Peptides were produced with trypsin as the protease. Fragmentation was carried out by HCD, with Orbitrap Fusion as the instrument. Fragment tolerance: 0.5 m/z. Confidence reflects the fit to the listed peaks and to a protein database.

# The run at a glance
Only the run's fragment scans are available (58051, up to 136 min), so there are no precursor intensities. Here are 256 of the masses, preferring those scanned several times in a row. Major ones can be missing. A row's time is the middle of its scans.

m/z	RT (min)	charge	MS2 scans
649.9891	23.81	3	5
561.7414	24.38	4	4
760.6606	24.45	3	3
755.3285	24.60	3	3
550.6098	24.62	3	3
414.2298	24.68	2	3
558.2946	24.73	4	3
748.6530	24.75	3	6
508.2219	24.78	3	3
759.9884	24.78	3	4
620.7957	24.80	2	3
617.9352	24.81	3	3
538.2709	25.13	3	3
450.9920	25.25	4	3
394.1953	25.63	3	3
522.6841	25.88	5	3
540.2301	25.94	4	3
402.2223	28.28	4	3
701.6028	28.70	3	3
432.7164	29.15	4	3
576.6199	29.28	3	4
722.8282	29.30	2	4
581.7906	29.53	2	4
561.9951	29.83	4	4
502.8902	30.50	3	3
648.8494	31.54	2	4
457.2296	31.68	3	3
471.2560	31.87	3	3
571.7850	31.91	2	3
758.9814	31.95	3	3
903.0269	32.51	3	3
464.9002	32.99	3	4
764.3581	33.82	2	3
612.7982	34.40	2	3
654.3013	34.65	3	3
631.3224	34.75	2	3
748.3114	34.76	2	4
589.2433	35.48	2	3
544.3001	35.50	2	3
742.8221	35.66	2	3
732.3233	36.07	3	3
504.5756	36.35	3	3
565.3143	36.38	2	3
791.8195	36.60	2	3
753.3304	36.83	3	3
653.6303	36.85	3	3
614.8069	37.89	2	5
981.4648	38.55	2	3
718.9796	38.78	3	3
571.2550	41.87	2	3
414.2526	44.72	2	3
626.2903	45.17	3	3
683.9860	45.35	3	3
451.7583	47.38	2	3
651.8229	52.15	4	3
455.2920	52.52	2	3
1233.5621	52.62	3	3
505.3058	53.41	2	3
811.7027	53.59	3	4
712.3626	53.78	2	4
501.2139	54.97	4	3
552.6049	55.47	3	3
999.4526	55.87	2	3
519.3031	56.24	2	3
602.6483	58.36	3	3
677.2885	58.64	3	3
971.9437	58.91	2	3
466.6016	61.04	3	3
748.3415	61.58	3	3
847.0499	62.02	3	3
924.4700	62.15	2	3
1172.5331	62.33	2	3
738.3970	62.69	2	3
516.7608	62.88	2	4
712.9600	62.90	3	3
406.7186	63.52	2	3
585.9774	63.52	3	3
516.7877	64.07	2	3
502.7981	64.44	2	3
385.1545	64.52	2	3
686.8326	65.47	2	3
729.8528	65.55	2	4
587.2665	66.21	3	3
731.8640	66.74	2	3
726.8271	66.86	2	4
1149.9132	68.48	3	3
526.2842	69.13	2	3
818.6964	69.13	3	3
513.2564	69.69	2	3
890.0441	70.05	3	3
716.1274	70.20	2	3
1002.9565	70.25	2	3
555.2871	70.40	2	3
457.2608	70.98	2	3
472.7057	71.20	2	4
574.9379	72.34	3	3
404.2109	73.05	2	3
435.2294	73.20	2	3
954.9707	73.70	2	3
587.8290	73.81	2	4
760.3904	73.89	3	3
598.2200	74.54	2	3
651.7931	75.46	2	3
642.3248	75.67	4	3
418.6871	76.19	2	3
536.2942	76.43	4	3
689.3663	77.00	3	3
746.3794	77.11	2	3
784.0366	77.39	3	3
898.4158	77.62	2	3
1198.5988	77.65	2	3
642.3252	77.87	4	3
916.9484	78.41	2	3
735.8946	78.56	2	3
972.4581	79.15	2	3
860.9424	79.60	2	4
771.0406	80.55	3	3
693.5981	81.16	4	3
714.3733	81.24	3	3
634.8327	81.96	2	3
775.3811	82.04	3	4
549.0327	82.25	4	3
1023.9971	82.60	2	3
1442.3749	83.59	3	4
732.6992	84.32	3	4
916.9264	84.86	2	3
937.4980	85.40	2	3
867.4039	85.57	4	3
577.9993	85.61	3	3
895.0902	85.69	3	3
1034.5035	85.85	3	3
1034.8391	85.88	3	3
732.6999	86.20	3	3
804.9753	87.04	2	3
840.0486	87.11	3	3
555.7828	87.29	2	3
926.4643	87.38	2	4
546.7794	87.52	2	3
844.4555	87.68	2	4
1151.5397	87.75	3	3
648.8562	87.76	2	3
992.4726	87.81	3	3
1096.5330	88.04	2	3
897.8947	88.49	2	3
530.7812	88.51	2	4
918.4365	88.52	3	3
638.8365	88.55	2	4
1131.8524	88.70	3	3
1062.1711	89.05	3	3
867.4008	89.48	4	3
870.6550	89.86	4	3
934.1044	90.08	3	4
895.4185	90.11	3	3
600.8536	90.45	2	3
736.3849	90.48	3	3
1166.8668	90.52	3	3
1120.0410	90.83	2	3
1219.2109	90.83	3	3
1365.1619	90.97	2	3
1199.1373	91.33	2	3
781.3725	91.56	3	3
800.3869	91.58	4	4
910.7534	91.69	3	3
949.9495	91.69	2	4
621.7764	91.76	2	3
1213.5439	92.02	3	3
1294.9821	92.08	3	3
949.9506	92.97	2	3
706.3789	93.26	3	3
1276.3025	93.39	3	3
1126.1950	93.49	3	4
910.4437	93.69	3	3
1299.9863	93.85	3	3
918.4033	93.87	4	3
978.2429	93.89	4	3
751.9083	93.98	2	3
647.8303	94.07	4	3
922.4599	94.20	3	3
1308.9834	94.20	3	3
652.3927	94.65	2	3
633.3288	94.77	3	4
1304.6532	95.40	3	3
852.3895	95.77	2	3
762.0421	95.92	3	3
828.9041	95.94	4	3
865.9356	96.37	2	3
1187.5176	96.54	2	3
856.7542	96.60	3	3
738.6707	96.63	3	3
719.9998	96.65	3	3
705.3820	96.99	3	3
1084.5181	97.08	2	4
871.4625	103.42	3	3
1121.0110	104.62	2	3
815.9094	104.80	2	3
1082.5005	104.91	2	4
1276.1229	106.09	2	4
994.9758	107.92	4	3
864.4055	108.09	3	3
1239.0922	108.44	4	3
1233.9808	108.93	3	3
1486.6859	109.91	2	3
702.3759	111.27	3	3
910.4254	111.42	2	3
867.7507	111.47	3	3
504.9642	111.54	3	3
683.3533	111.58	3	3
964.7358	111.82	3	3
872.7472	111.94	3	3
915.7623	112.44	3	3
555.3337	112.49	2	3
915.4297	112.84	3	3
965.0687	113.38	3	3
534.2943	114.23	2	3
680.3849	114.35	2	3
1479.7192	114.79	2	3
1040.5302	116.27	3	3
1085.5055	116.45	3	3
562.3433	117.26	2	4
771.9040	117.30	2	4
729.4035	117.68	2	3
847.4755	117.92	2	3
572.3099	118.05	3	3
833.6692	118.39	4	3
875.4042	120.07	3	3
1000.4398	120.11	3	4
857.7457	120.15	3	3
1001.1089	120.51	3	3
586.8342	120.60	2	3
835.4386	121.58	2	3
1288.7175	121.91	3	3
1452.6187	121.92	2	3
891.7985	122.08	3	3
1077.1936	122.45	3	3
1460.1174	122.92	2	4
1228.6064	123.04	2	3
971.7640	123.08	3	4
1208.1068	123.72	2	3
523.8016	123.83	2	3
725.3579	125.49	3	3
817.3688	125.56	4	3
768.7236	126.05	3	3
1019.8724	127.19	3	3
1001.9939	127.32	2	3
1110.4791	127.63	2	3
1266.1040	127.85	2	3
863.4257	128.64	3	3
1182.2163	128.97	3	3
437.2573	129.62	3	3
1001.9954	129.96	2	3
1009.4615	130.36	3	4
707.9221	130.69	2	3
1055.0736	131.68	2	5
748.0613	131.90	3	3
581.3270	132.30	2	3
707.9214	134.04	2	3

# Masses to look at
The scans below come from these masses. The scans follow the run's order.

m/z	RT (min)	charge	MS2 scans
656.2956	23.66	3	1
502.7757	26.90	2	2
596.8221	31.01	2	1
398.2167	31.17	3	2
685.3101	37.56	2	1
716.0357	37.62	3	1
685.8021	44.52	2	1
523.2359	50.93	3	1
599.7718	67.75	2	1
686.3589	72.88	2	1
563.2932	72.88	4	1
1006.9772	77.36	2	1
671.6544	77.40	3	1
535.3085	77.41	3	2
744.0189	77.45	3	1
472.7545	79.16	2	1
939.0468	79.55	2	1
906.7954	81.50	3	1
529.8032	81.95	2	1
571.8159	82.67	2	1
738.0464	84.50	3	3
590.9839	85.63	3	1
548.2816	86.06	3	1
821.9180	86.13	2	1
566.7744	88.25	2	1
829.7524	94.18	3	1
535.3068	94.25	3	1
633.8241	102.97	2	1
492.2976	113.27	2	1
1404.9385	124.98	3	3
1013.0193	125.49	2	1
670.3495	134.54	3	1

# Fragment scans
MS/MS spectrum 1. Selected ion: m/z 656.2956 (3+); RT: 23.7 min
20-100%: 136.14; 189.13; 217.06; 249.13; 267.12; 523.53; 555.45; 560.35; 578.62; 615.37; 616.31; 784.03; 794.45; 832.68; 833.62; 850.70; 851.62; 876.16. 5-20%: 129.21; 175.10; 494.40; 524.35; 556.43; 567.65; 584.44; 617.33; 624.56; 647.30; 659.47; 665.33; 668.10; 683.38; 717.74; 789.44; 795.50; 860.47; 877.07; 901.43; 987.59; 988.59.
Leading candidate: SESPCESPYPNEKDKEK (confidence 90%)
Fragment annotation: 647.30: y5; 987.59: y8; 494.40: y8²⁺; 624.56: y10²⁺; 668.10: y11²⁺; 784.03: y13²⁺; 832.68: y14²⁺; 555.45: y14³⁺; 876.16: y15²⁺; 584.44: y15³⁺; 217.06: b2; 189.13: a2; 136.14: Imm-Y

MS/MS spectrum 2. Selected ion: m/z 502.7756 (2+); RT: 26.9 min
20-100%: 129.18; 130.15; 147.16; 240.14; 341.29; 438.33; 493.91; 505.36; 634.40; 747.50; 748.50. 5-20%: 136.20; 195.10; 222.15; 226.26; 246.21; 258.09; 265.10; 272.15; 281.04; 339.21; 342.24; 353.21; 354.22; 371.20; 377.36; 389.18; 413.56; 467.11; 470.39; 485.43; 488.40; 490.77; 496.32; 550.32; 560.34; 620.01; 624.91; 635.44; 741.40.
Leading candidate: EKLEQMVK (confidence 99%)
Fragment annotation: 147.16: y1; 246.21: y2; 377.36: y3; 505.36: y4; 634.40: y5; 747.50: y6; 438.33: y7²⁺; 258.09: b2; 371.20: b3; 129.18: y1-H2O; 240.14: b2-H2O; 353.21: b3-H2O; 741.40: b6-H2O; 493.91: p-H2O²⁺; 635.44: y5 iso1; 748.50: y6 iso1

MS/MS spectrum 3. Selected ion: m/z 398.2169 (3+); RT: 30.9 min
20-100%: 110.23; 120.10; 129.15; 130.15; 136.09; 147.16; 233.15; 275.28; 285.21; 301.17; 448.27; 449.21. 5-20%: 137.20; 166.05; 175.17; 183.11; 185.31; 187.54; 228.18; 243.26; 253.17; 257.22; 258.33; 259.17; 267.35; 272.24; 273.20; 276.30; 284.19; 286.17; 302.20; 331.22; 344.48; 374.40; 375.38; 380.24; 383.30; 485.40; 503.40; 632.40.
Leading candidate: YHFIEEVKK (confidence 99%)
Fragment annotation: 147.16: y1; 275.28: y2; 374.40: y3; 503.40: y4; 632.40: y5; 301.17: b2; 448.27: b3; 129.15: y1-H2O; 257.22: y2-H2O; 272.24: b4-H2O²⁺; 273.20: a2; 110.23: Imm-H; 120.10: Imm-F; 136.09: Imm-Y

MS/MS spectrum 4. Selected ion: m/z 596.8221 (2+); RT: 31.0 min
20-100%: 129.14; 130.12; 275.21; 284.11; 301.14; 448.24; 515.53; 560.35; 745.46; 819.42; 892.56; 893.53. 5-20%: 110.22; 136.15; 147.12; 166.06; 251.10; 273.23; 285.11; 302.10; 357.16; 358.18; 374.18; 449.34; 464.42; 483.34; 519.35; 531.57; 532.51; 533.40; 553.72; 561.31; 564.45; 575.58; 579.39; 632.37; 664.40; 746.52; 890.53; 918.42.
Same neutral mass as scan 3, at another charge and at about the same time. Recurring here: scan 3's b2, b3, y1, y2, y3 and y5.
Leading candidate: YHFIEEVKK (confidence 99%)
Fragment annotation: 147.12: y1; 275.21: y2; 374.18: y3; 632.37: y5; 745.46: y6; 892.56: y7; 515.53: y8²⁺; 301.14: b2; 448.24: b3; 819.42: b6; 918.42: b7; 129.14: y1-H2O; 273.23: a2; 110.22: Imm-H; 449.34: b3 iso1; 746.52: y6 iso1; 893.53: y7 iso1

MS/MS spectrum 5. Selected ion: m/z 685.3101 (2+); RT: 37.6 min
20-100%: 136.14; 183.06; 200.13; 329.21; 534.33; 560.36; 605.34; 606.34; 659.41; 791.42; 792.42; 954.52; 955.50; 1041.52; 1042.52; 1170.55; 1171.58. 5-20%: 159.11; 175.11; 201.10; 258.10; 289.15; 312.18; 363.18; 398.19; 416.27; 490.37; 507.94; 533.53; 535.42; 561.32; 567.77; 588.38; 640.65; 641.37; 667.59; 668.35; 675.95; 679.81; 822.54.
Leading candidate: AQESYWAGNSTR (confidence 99%)
Fragment annotation: 175.11: y1; 363.18: y3; 534.33: y5; 605.34: y6; 791.42: y7; 954.52: y8; 1041.52: y9; 1170.55: y10; 200.13: b2; 329.21: b3; 416.27: b4; 258.10: y2-H2O; 588.38: y6-NH3; 183.06: b2-NH3; 312.18: b3-NH3; 398.19: b4-H2O; 136.14: Imm-Y; 159.11: Imm-W; 535.42: y5 iso1; 606.34: y6 iso1; 792.42: y7 iso1; 955.50: y8 iso1; 1042.52: y9 iso1; 1171.58: y10 iso1

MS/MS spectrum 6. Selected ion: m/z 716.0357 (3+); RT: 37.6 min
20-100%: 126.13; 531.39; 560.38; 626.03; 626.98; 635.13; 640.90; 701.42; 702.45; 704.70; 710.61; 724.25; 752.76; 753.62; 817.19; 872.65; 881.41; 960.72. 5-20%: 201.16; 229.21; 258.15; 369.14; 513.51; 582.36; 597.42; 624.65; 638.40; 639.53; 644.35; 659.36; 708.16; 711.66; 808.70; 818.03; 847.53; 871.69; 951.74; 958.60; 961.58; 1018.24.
Leading candidate: QEQQEGPVGPAPSRPALQEK (confidence 90%)
Fragment annotation: 513.51: y9²⁺; 597.42: y11²⁺; 626.03: y12²⁺; 724.25: y14²⁺; 752.76: y15²⁺; 817.19: y16²⁺; 881.41: y17²⁺; 258.15: b2; 369.14: b3-NH3; 644.35: b13-H2O²⁺

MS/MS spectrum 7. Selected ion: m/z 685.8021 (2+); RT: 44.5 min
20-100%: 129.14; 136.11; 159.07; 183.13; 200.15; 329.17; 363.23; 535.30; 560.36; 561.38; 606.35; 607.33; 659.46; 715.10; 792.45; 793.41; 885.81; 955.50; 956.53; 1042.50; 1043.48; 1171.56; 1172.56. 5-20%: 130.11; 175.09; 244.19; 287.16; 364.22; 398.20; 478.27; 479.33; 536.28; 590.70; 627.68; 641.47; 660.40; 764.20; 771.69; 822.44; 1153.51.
Relative to scan 5, this peptide measures about 0.98 Da heavier. Shared peaks include that scan's b2, b3, y1 and y3.
Leading candidate: AQESYWAGN(deam)STR (confidence 90%)
Fragment annotation: 175.09: y1; 363.23: y3; 478.27: y4; 535.30: y5; 606.35: y6; 792.45: y7; 955.50: y8; 1042.50: y9; 1171.56: y10; 200.15: b2; 329.17: b3; 1153.51: y10-H2O; 641.47: y11-H2O²⁺; 183.13: b2-NH3; 398.20: b4-H2O; 136.11: Imm-Y; 159.07: Imm-W; 364.22: y3 iso1; 536.28: y5 iso1; 607.33: y6 iso1; 793.41: y7 iso1; 956.53: y8 iso1; 1043.48: y9 iso1; 1172.56: y10 iso1

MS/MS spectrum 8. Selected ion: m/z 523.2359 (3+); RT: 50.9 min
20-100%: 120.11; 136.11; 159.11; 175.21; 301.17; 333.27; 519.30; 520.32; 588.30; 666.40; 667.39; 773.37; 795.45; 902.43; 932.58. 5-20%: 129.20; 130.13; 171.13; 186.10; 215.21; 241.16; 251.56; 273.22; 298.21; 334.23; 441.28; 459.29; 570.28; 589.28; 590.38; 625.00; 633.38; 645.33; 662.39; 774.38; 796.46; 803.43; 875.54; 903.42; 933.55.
Leading candidate: HYGTEGQEFWSAR (confidence 99%)
Fragment annotation: 175.21: y1; 333.27: y3; 519.30: y4; 666.40: y5; 795.45: y6; 301.17: b2; 459.29: b4; 588.30: b5; 645.33: b6; 773.37: b7; 902.43: b8; 441.28: b4-H2O; 570.28: b5-H2O; 273.22: a2; 120.11: Imm-F; 136.11: Imm-Y; 159.11: Imm-W; 520.32: y4 iso1; 589.28: b5 iso1; 667.39: y5 iso1; 774.38: b7 iso1; 796.46: y6 iso1; 903.42: b8 iso1

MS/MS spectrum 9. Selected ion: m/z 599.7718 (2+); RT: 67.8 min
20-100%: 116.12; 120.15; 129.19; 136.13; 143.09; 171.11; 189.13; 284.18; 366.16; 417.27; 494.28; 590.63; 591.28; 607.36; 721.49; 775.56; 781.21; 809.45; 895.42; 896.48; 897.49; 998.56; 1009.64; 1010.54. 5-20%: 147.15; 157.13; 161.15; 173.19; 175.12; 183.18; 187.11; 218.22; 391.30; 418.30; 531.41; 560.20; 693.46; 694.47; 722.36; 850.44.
Leading candidate: QGYENLCCLR (confidence 90%)
Fragment annotation: 175.12: y1; 391.30: y3; 494.28: y4; 607.36: y5; 721.49: y6; 850.44: y7; 157.13: y1-H2O; 590.63: p-H2O²⁺; 136.13: Imm-Y

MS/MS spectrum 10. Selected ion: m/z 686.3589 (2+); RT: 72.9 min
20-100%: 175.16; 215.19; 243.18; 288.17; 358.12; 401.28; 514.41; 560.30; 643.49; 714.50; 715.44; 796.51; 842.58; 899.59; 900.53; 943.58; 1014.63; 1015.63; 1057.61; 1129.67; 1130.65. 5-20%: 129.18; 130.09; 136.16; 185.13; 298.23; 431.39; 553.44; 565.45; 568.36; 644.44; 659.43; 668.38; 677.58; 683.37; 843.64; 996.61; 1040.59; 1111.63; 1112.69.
Leading candidate: LEDN(deam)GQAELILR (confidence 98%)
Fragment annotation: 175.16: y1; 288.17: y2; 401.28: y3; 514.41: y4; 643.49: y5; 714.50: y6; 842.58: y7; 899.59: y8; 1014.63: y9; 1129.67: y10; 565.45: y10²⁺; 243.18: b2; 358.12: b3; 996.61: y9-H2O; 1111.63: y10-H2O; 1112.69: y10-NH3; 215.19: a2; 677.58: p-H2O²⁺; 644.44: y5 iso1; 715.44: y6 iso1; 843.64: y7 iso1; 900.53: y8 iso1; 1015.63: y9 iso1; 1130.65: y10 iso1

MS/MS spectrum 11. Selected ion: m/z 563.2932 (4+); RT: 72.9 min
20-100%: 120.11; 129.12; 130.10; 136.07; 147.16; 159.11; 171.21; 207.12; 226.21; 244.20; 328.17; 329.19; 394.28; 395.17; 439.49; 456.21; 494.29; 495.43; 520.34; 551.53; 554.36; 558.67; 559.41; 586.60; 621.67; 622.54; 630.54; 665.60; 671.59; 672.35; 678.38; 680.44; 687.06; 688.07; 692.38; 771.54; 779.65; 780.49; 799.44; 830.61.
Leading candidate: KEHVPTWLQNTHVYSWPK (confidence 99%)
Fragment annotation: 147.16: y1; 244.20: y2; 680.44: y5; 630.54: y10²⁺; 687.06: y11²⁺; 830.61: y13²⁺; 586.60: y14³⁺; 395.17: b3; 494.29: b4; 692.38: b6; 129.12: y1-H2O; 226.21: y2-H2O; 779.65: y6 or y12²⁺; 136.07: Imm-Y; 159.11: Imm-W; 495.43: b4 iso1

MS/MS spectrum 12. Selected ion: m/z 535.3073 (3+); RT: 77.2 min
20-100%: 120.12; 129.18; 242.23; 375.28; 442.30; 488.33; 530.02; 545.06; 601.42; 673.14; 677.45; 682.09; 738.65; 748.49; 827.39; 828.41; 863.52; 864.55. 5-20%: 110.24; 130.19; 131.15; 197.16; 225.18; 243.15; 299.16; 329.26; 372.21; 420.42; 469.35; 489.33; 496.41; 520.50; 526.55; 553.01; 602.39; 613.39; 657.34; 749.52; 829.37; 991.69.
Leading candidate: KIEEIKDFLLT(fo)AR (confidence 85%); alternatively anything else (confidence 15%)
Fragment annotation: 375.28: y3; 488.33: y4; 601.42: y5; 748.49: y6; 863.52: y7; 991.69: y8; 496.41: y8²⁺; 553.01: y9²⁺; 682.09: y11²⁺; 738.65: y12²⁺; 242.23: b2; 613.39: b5; 673.14: y11-H2O²⁺; 225.18: b2-NH3; 120.12: Imm-F; 489.33: y4 iso1; 602.39: y5 iso1; 749.52: y6 iso1; 864.55: y7 iso1

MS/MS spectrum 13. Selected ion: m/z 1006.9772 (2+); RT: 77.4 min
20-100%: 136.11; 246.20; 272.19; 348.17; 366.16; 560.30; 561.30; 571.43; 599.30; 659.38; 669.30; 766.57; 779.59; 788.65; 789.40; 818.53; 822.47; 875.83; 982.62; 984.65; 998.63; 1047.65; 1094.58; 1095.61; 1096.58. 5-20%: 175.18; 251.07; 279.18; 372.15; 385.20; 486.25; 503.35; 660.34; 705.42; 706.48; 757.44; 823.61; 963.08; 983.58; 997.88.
Leading candidate: KEDLISAFGTDDQTEICK (confidence 60%); alternatively anything else (confidence 40%)
Fragment annotation: 486.25: b4; 599.30: b5; 757.44: b7; 669.30: b6-NH3; 571.43: a5; 997.88: p-H2O²⁺

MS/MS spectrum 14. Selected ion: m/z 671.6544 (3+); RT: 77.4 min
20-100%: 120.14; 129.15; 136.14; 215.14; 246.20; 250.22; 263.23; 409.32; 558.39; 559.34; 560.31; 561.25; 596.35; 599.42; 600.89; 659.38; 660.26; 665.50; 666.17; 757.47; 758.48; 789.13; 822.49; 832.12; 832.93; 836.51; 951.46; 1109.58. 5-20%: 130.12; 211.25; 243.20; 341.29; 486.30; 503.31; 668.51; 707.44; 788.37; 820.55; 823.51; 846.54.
Leading candidate: KEDLISAFGTDDQTEICK (confidence 90%)
Fragment annotation: 250.22: y2; 836.51: y7; 951.46: y8; 1109.58: y10; 486.30: b4; 599.42: b5; 757.47: b7; 129.15: y1-H2O; 668.51: b6-H2O; 120.14: Imm-F; 758.48: b7 iso1

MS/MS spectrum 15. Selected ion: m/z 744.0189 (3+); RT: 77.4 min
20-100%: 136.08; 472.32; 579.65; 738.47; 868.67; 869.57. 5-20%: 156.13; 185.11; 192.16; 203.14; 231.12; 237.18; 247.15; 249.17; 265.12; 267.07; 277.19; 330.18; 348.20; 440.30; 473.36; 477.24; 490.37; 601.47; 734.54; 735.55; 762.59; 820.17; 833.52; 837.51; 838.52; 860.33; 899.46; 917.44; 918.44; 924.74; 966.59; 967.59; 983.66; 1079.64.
Leading candidate: YTTEPDGSNWLEVHEPLSR (confidence 99%)
Fragment annotation: 472.32: y4; 601.47: y5; 738.47: y6; 837.51: y7; 966.59: y8; 1079.64: y9; 762.59: y13²⁺; 820.17: y14²⁺; 868.67: y15²⁺; 579.65: y15³⁺; 983.66: y17²⁺; 265.12: b2; 247.15: b2-H2O; 348.20: b3-H2O; 477.24: b4-H2O; 833.52: b8-H2O; 237.18: a2; 136.08: Imm-Y; 473.36: y4 iso1; 967.59: y8 iso1

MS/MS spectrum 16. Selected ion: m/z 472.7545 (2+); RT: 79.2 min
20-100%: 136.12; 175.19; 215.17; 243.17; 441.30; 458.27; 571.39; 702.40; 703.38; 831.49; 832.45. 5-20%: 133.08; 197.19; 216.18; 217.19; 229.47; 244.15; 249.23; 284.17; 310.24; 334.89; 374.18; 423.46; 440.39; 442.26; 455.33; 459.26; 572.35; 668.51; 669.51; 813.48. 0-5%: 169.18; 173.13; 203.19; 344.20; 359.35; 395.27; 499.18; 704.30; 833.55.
Leading candidate: IEMIPWR (confidence 99%)
Fragment annotation: 175.19: y1; 458.27: y3; 571.39: y4; 702.40: y5; 831.49: y6; 243.17: b2; 374.18: b3; 344.20: y2-NH3; 441.30: y3-NH3; 813.48: y6-H2O; 215.17: a2; 442.26: y3-NH3 iso1; 459.26: y3 iso1; 572.35: y4 iso1; 703.38: y5 iso1; 832.45: y6 iso1

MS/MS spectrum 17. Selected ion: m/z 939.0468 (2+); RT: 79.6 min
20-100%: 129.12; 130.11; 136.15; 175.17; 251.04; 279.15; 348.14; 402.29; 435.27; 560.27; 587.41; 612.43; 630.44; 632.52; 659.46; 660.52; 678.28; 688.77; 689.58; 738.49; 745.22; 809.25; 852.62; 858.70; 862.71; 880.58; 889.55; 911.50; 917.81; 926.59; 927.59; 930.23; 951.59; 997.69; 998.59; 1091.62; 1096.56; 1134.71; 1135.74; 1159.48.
Leading candidate: VATSSLALHAPSQIVAAIK (confidence 99%)
Fragment annotation: 402.29: y4; 926.59: y9; 997.69: y10; 1134.71: y11; 889.55: y18²⁺; 630.44: b7; 880.58: b9; 951.59: b10; 129.12: y1-H2O; 612.43: b7-H2O; 930.23: p-H2O²⁺; 927.59: y9 iso1; 998.59: y10 iso1

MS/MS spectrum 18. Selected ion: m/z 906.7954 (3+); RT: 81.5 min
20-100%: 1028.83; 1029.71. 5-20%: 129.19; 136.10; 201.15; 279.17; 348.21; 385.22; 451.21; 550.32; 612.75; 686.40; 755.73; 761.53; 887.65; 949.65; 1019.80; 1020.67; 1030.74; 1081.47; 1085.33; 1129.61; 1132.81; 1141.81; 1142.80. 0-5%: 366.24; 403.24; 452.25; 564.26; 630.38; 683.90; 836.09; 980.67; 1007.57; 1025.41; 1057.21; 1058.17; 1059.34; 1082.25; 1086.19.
Leading candidate: EAVCFIPGEGHTLQEHQIVLVEGGR (confidence 60%); alternatively anything else (confidence 40%)
Fragment annotation: 630.38: y6; 1028.83: y19²⁺; 686.40: y19³⁺; 1085.33: y20²⁺; 201.15: b2; 403.24: b4; 550.32: b5; 1019.80: y19-H2O²⁺; 385.22: b4-H2O

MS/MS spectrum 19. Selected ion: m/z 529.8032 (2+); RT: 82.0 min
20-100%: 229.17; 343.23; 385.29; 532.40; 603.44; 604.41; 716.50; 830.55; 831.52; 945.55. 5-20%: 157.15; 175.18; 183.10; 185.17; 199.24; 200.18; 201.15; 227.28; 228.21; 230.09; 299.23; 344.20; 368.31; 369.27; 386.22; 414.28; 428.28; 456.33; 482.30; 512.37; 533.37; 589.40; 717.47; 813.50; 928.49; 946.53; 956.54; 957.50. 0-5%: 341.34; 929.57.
Leading candidate: LDNLAFPLR (confidence 99%)
Fragment annotation: 175.18: y1; 385.29: y3; 532.40: y4; 603.44: y5; 716.50: y6; 830.55: y7; 945.55: y8; 229.17: b2; 343.23: b3; 456.33: b4; 157.15: y1-H2O; 368.31: y3-NH3; 813.50: y7-NH3; 928.49: y8-NH3; 201.15: a2; 428.28: a4; 386.22: y3 iso1; 533.37: y4 iso1; 604.41: y5 iso1; 717.47: y6 iso1; 831.52: y7 iso1; 929.57: y8-NH3 iso1; 946.53: y8 iso1

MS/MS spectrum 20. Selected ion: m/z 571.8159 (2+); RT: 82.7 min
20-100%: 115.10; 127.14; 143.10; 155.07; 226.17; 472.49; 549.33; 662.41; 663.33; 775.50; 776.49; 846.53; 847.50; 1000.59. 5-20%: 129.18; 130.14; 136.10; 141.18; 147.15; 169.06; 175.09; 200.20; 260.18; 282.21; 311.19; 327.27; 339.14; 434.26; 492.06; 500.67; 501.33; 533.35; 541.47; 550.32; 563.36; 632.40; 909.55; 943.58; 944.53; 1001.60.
Leading candidate: AAGPALLDACLK (confidence 90%)
Fragment annotation: 147.15: y1; 260.18: y2; 434.26: y4; 549.33: y5; 662.41: y6; 775.50: y7; 846.53: y8; 943.58: y9; 472.49: y9²⁺; 1000.59: y10; 143.10: b2; 200.20: b3; 129.18: y1-H2O; 115.10: a2; 550.32: y5 iso1; 663.33: y6 iso1; 776.49: y7 iso1; 847.50: y8 iso1; 944.53: y9 iso1; 1001.60: y10 iso1

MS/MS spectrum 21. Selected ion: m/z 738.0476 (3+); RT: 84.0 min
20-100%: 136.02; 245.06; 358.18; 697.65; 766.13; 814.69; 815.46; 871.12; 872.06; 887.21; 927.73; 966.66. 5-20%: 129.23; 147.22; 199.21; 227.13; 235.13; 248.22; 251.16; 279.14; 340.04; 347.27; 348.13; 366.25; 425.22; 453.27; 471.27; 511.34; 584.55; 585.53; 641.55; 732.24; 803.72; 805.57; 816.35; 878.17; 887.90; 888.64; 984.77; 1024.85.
Leading candidate: unassigned

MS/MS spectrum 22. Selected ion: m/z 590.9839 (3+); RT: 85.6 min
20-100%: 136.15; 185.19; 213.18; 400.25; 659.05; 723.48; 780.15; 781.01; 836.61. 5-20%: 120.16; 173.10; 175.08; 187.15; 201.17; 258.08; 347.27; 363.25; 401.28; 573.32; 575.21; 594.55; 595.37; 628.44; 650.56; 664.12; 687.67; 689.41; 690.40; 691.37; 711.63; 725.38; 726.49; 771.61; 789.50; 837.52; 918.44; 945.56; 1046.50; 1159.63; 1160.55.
Leading candidate: VLIEQAIEQPLDPQR and a sodium ion in place of a proton (+21.982 Da), position not fixed by the fragments (confidence 90%)
Fragment annotation: 175.08: y1; 400.25: y3; 258.08: y4²⁺; 628.44: y5; 725.38: y6; 363.25: y6²⁺; 659.05: y11²⁺; 723.48: y12²⁺; 780.15: y13²⁺; 836.61: y14²⁺; 213.18: b2; 918.44: b8; 1046.50: b9; 185.19: a2; 401.28: y3 iso1; 726.49: y6 iso1

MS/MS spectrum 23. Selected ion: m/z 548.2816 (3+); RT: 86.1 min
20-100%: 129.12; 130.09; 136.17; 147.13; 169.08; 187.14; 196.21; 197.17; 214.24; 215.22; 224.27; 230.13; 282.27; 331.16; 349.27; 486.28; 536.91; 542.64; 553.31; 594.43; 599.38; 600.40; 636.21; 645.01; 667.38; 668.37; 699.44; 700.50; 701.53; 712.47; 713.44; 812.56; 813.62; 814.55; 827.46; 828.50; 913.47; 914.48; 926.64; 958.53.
Leading candidate: QLLTDNMDILHAMK (confidence 99%)
Fragment annotation: 147.13: y1; 349.27: y3; 486.28: y4; 599.38: y5; 712.47: y6; 827.46: y7; 958.53: y8; 536.91: y9²⁺; 594.43: y10²⁺; 645.01: y11²⁺; 129.12: y1-H2O; 331.16: y3-H2O; 224.27: b2-H2O; 553.31: b5-H2O; 667.38: b6-H2O; 913.47: b8-H2O; 214.24: a2; 542.64: p-H2O³⁺; 600.40: y5 iso1; 713.44: y6 iso1; 828.50: y7 iso1

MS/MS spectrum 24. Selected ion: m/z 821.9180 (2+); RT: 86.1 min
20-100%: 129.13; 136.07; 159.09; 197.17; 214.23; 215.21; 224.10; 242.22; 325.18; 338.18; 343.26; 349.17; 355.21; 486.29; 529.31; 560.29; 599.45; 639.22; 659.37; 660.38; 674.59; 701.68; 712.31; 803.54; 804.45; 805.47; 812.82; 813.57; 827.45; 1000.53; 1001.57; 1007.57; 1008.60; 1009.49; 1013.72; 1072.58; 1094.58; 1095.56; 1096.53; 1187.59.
Same neutral mass as scan 23, at another charge and at about the same time. The peaks in common include that scan's y3, y4, y5, y6 and y7.
Leading candidate: QLLTDNMDILHAMK (confidence 99%)
Fragment annotation: 349.17: y3; 486.29: y4; 599.45: y5; 712.31: y6; 827.45: y7; 1072.58: y9; 1187.59: y10; 701.68: y12²⁺; 242.22: b2; 355.21: b3; 129.13: y1-H2O; 224.10: b2-H2O; 338.18: b3-NH3; 674.59: b12-H2O²⁺; 214.23: a2; 812.82: p-H2O²⁺

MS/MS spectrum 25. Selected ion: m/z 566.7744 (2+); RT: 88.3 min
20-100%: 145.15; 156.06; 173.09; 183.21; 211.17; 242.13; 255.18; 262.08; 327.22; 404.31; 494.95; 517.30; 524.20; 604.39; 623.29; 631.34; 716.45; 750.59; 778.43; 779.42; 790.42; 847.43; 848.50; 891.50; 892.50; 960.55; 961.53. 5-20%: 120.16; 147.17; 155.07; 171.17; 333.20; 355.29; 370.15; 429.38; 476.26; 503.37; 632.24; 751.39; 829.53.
Leading candidate: SGPLFNFDVH (confidence 99%)
Fragment annotation: 156.06: y1; 255.18: y2; 370.15: y3; 517.30: y4; 631.34: y5; 778.43: y6; 891.50: y7; 494.95: y8²⁺; 145.15: b2; 242.13: b3; 355.29: b4; 327.22: a4; 120.16: Imm-F; 632.24: y5 iso1; 779.42: y6 iso1; 892.50: y7 iso1

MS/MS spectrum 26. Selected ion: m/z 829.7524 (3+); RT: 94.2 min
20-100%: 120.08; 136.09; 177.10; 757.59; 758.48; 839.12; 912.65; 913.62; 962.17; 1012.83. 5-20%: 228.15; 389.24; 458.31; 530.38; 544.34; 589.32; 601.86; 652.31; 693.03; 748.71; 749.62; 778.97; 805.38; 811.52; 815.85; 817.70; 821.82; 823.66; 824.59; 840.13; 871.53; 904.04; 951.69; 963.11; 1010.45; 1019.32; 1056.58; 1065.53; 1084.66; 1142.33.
Leading candidate: GFDGSTVFYPLTHNLHQDGILR (confidence 99%)
Fragment annotation: 458.31: y4; 951.69: y8; 1065.53: y9; 601.86: y10²⁺; 652.31: y11²⁺; 757.59: y13²⁺; 839.12: y14²⁺; 912.65: y15²⁺; 962.17: y16²⁺; 1012.83: y17²⁺; 1084.66: y19²⁺; 1142.33: y20²⁺; 811.52: b8; 177.10: a2; 120.08: Imm-F; 136.09: Imm-Y

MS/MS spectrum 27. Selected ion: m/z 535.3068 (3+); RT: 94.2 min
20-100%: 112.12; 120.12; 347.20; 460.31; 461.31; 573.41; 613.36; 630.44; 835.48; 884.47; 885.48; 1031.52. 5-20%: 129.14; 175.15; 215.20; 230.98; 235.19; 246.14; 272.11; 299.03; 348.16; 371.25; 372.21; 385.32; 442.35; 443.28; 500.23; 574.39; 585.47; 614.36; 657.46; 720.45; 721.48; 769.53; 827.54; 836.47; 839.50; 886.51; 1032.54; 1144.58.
Leading candidate: KIEEIK(fo)DFLLTAR (confidence 90%)
Fragment annotation: 175.15: y1; 246.14: y2; 347.20: y3; 460.31: y4; 573.41: y5; 720.45: y6; 835.48: y7; 371.25: b3; 500.23: b4; 613.36: b5; 769.53: b6; 385.32: b6²⁺; 884.47: b7; 1031.52: b8; 1144.58: b9; 442.35: y4-H2O; 120.12: Imm-F; 461.31: y4 iso1; 574.39: y5 iso1; 614.36: b5 iso1; 721.48: y6 iso1; 836.47: y7 iso1; 885.48: b7 iso1; 1032.54: b8 iso1

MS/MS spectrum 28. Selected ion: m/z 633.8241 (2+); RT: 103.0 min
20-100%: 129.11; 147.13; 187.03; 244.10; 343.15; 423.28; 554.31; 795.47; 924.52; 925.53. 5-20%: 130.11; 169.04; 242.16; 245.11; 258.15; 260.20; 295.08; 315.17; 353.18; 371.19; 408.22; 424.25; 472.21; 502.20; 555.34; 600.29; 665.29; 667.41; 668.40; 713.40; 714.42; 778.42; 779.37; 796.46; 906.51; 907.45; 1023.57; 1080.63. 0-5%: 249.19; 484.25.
Leading candidate: (fo)-SAGVEQLMYIK (confidence 85%); alternatively anything else (confidence 15%)
Fragment annotation: 147.13: y1; 260.20: y2; 423.28: y3; 554.31: y4; 667.41: y5; 795.47: y6; 924.52: y7; 1023.57: y8; 1080.63: y9; 187.03: b2; 244.10: b3; 343.15: b4; 472.21: b5; 600.29: b6; 713.40: b7; 129.11: y1-H2O; 242.16: y2-H2O; 778.42: y6-NH3; 906.51: y7-H2O; 169.04: b2-H2O; 315.17: a4; 424.25: y3 iso1; 555.34: y4 iso1; 668.40: y5 iso1; 714.42: b7 iso1; 779.37: y6-NH3 iso1; 796.46: y6 iso1; 925.53: y7 iso1

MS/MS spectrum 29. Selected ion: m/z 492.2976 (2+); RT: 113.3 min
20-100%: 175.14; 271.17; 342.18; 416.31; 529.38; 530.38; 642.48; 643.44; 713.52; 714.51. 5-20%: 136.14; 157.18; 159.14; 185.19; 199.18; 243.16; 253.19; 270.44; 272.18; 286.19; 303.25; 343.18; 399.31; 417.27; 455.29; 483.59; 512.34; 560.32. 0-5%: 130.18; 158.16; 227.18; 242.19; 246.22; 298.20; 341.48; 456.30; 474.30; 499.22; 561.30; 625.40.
Leading candidate: (fo)-EIALILQR (confidence 45%); alternatively (fo)-EIAIILQR (confidence 45%)
Mass alone cannot separate the I and L versions.
Fragment annotation (best match): 175.14: y1; 303.25: y2; 416.31: y3; 529.38: y4; 642.48: y5; 713.52: y6; 271.17: b2; 342.18: b3; 455.29: b4; 157.18: y1-H2O; 286.19: y2-NH3; 399.31: y3-NH3; 512.34: y4-NH3; 625.40: y5-NH3; 253.19: b2-H2O; 130.18: a1; 243.16: a2; 483.59: p-H2O²⁺; 417.27: y3 iso1; 456.30: b4 iso1; 530.38: y4 iso1; 643.44: y5 iso1; 714.51: y6 iso1

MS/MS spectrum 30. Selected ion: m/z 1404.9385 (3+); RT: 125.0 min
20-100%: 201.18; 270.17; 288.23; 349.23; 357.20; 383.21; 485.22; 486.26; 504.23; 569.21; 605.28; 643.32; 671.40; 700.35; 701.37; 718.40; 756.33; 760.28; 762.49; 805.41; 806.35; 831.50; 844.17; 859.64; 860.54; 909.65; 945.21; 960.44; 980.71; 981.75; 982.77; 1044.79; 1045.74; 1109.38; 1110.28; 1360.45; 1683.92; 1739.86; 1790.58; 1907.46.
Leading candidate: ISSLSFTLEEEEEGGEEEEEAAMYEEEMEREEITTK (confidence 90%)
Fragment annotation: 349.23: y3; 762.49: y12²⁺; 844.17: y13²⁺; 909.65: y14²⁺; 945.21: y15²⁺; 980.71: y16²⁺; 1109.38: y18²⁺; 1360.45: y23²⁺; 201.18: b2; 288.23: b3; 270.17: b3-H2O; 718.40: b7-H2O; 831.50: b8-H2O

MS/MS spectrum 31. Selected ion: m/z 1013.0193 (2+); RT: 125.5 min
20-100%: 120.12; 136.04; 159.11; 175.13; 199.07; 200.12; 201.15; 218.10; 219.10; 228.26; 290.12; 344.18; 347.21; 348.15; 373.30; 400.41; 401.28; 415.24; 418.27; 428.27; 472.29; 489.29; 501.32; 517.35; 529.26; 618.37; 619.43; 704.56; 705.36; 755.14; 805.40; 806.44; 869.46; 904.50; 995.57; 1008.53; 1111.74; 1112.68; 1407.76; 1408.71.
Leading candidate: AFAAGVTPAQCFEM[+15.9949]LALIR (confidence 90%)
Fragment annotation: 175.13: y1; 401.28: y3; 472.29: y4; 1008.53: y8; 1111.74: y9; 1407.76: y12; 704.56: y12²⁺; 755.14: y13²⁺; 219.10: b2; 290.12: b3; 418.27: b5; 517.35: b6; 618.37: b7; 489.29: a6; 120.12: Imm-F; 1112.68: y9 iso1; 1408.71: y12 iso1

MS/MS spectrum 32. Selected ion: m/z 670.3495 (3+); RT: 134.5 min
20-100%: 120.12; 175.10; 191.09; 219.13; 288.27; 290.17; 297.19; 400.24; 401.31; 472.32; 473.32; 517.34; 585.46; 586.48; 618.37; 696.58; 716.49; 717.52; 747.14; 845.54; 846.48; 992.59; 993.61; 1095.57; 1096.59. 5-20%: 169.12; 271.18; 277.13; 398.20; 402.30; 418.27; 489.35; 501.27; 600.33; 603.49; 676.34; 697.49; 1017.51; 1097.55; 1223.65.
Relative to scan 31, this peptide measures about 16.00 Da lighter. The peaks in common include scan 31's b2, b3, b5, b6, b7, y1, y3 and y4. Moved by the same mass, divided by the ion's charge: scan 31's y8 to 992.59, y9 to 1095.57, y12²⁺ to 696.58, y13²⁺ to 747.14.
Leading candidate: AFAAGVTPAQCFEMLALIR (confidence 90%)
Fragment annotation: 175.10: y1; 288.27: y2; 401.31: y3; 472.32: y4; 585.46: y5; 716.49: y6; 845.54: y7; 992.59: y8; 1095.57: y9; 1223.65: y10; 696.58: y12²⁺; 747.14: y13²⁺; 219.13: b2; 290.17: b3; 418.27: b5; 517.34: b6; 618.37: b7; 1017.51: b11; 271.18: y2-NH3; 603.49: y10-H2O²⁺; 400.24: b5-H2O; 600.33: b7-H2O; 191.09: a2; 489.35: a6; 120.12: Imm-F; 402.30: y3 iso1; 473.32: y4 iso1; 586.48: y5 iso1; 717.52: y6 iso1; 846.48: y7 iso1; 993.61: y8 iso1; 1096.59: y9 iso1

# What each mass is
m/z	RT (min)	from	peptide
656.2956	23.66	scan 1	SESPCESPYPNEKDKEK
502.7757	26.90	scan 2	EKLEQMVK
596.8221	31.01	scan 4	YHFIEEVKK
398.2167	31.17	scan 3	YHFIEEVKK
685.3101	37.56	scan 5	AQESYWAGNSTR
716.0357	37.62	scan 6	QEQQEGPVGPAPSRPALQEK
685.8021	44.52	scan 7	AQESYWAGN(deam)STR
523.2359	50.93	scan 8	HYGTEGQEFWSAR
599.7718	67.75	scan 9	QGYENLCCLR
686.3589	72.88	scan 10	LEDN(deam)GQAELILR
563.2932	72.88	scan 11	KEHVPTWLQNTHVYSWPK
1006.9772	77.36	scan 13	KEDLISAFGTDDQTEICK (uncertain)
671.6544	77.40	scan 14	KEDLISAFGTDDQTEICK
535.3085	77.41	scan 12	KIEEIKDFLLT(fo)AR
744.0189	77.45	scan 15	YTTEPDGSNWLEVHEPLSR
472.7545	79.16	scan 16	IEMIPWR
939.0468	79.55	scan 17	VATSSLALHAPSQIVAAIK
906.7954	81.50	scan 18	EAVCFIPGEGHTLQEHQIVLVEGGR (uncertain)
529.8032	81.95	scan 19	LDNLAFPLR
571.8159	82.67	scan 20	AAGPALLDACLK
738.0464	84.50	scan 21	unknown
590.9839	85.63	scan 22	VLIEQAIEQPLDPQR, carrying a sodium ion in place of a proton (+21.982 Da) at an undetermined site
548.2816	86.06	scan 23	QLLTDNMDILHAMK
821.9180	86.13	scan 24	QLLTDNMDILHAMK
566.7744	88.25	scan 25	SGPLFNFDVH
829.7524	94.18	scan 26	GFDGSTVFYPLTHNLHQDGILR
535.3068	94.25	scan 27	KIEEIK(fo)DFLLTAR
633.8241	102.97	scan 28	(fo)-SAGVEQLMYIK
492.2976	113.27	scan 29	(fo)-EIALILQR (I or L uncertain)
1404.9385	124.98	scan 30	ISSLSFTLEEEEEGGEEEEEAAMYEEEMEREEITTK
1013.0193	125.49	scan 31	AFAAGVTPAQCFEM[+15.9949]LALIR
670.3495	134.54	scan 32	AFAAGVTPAQCFEMLALIR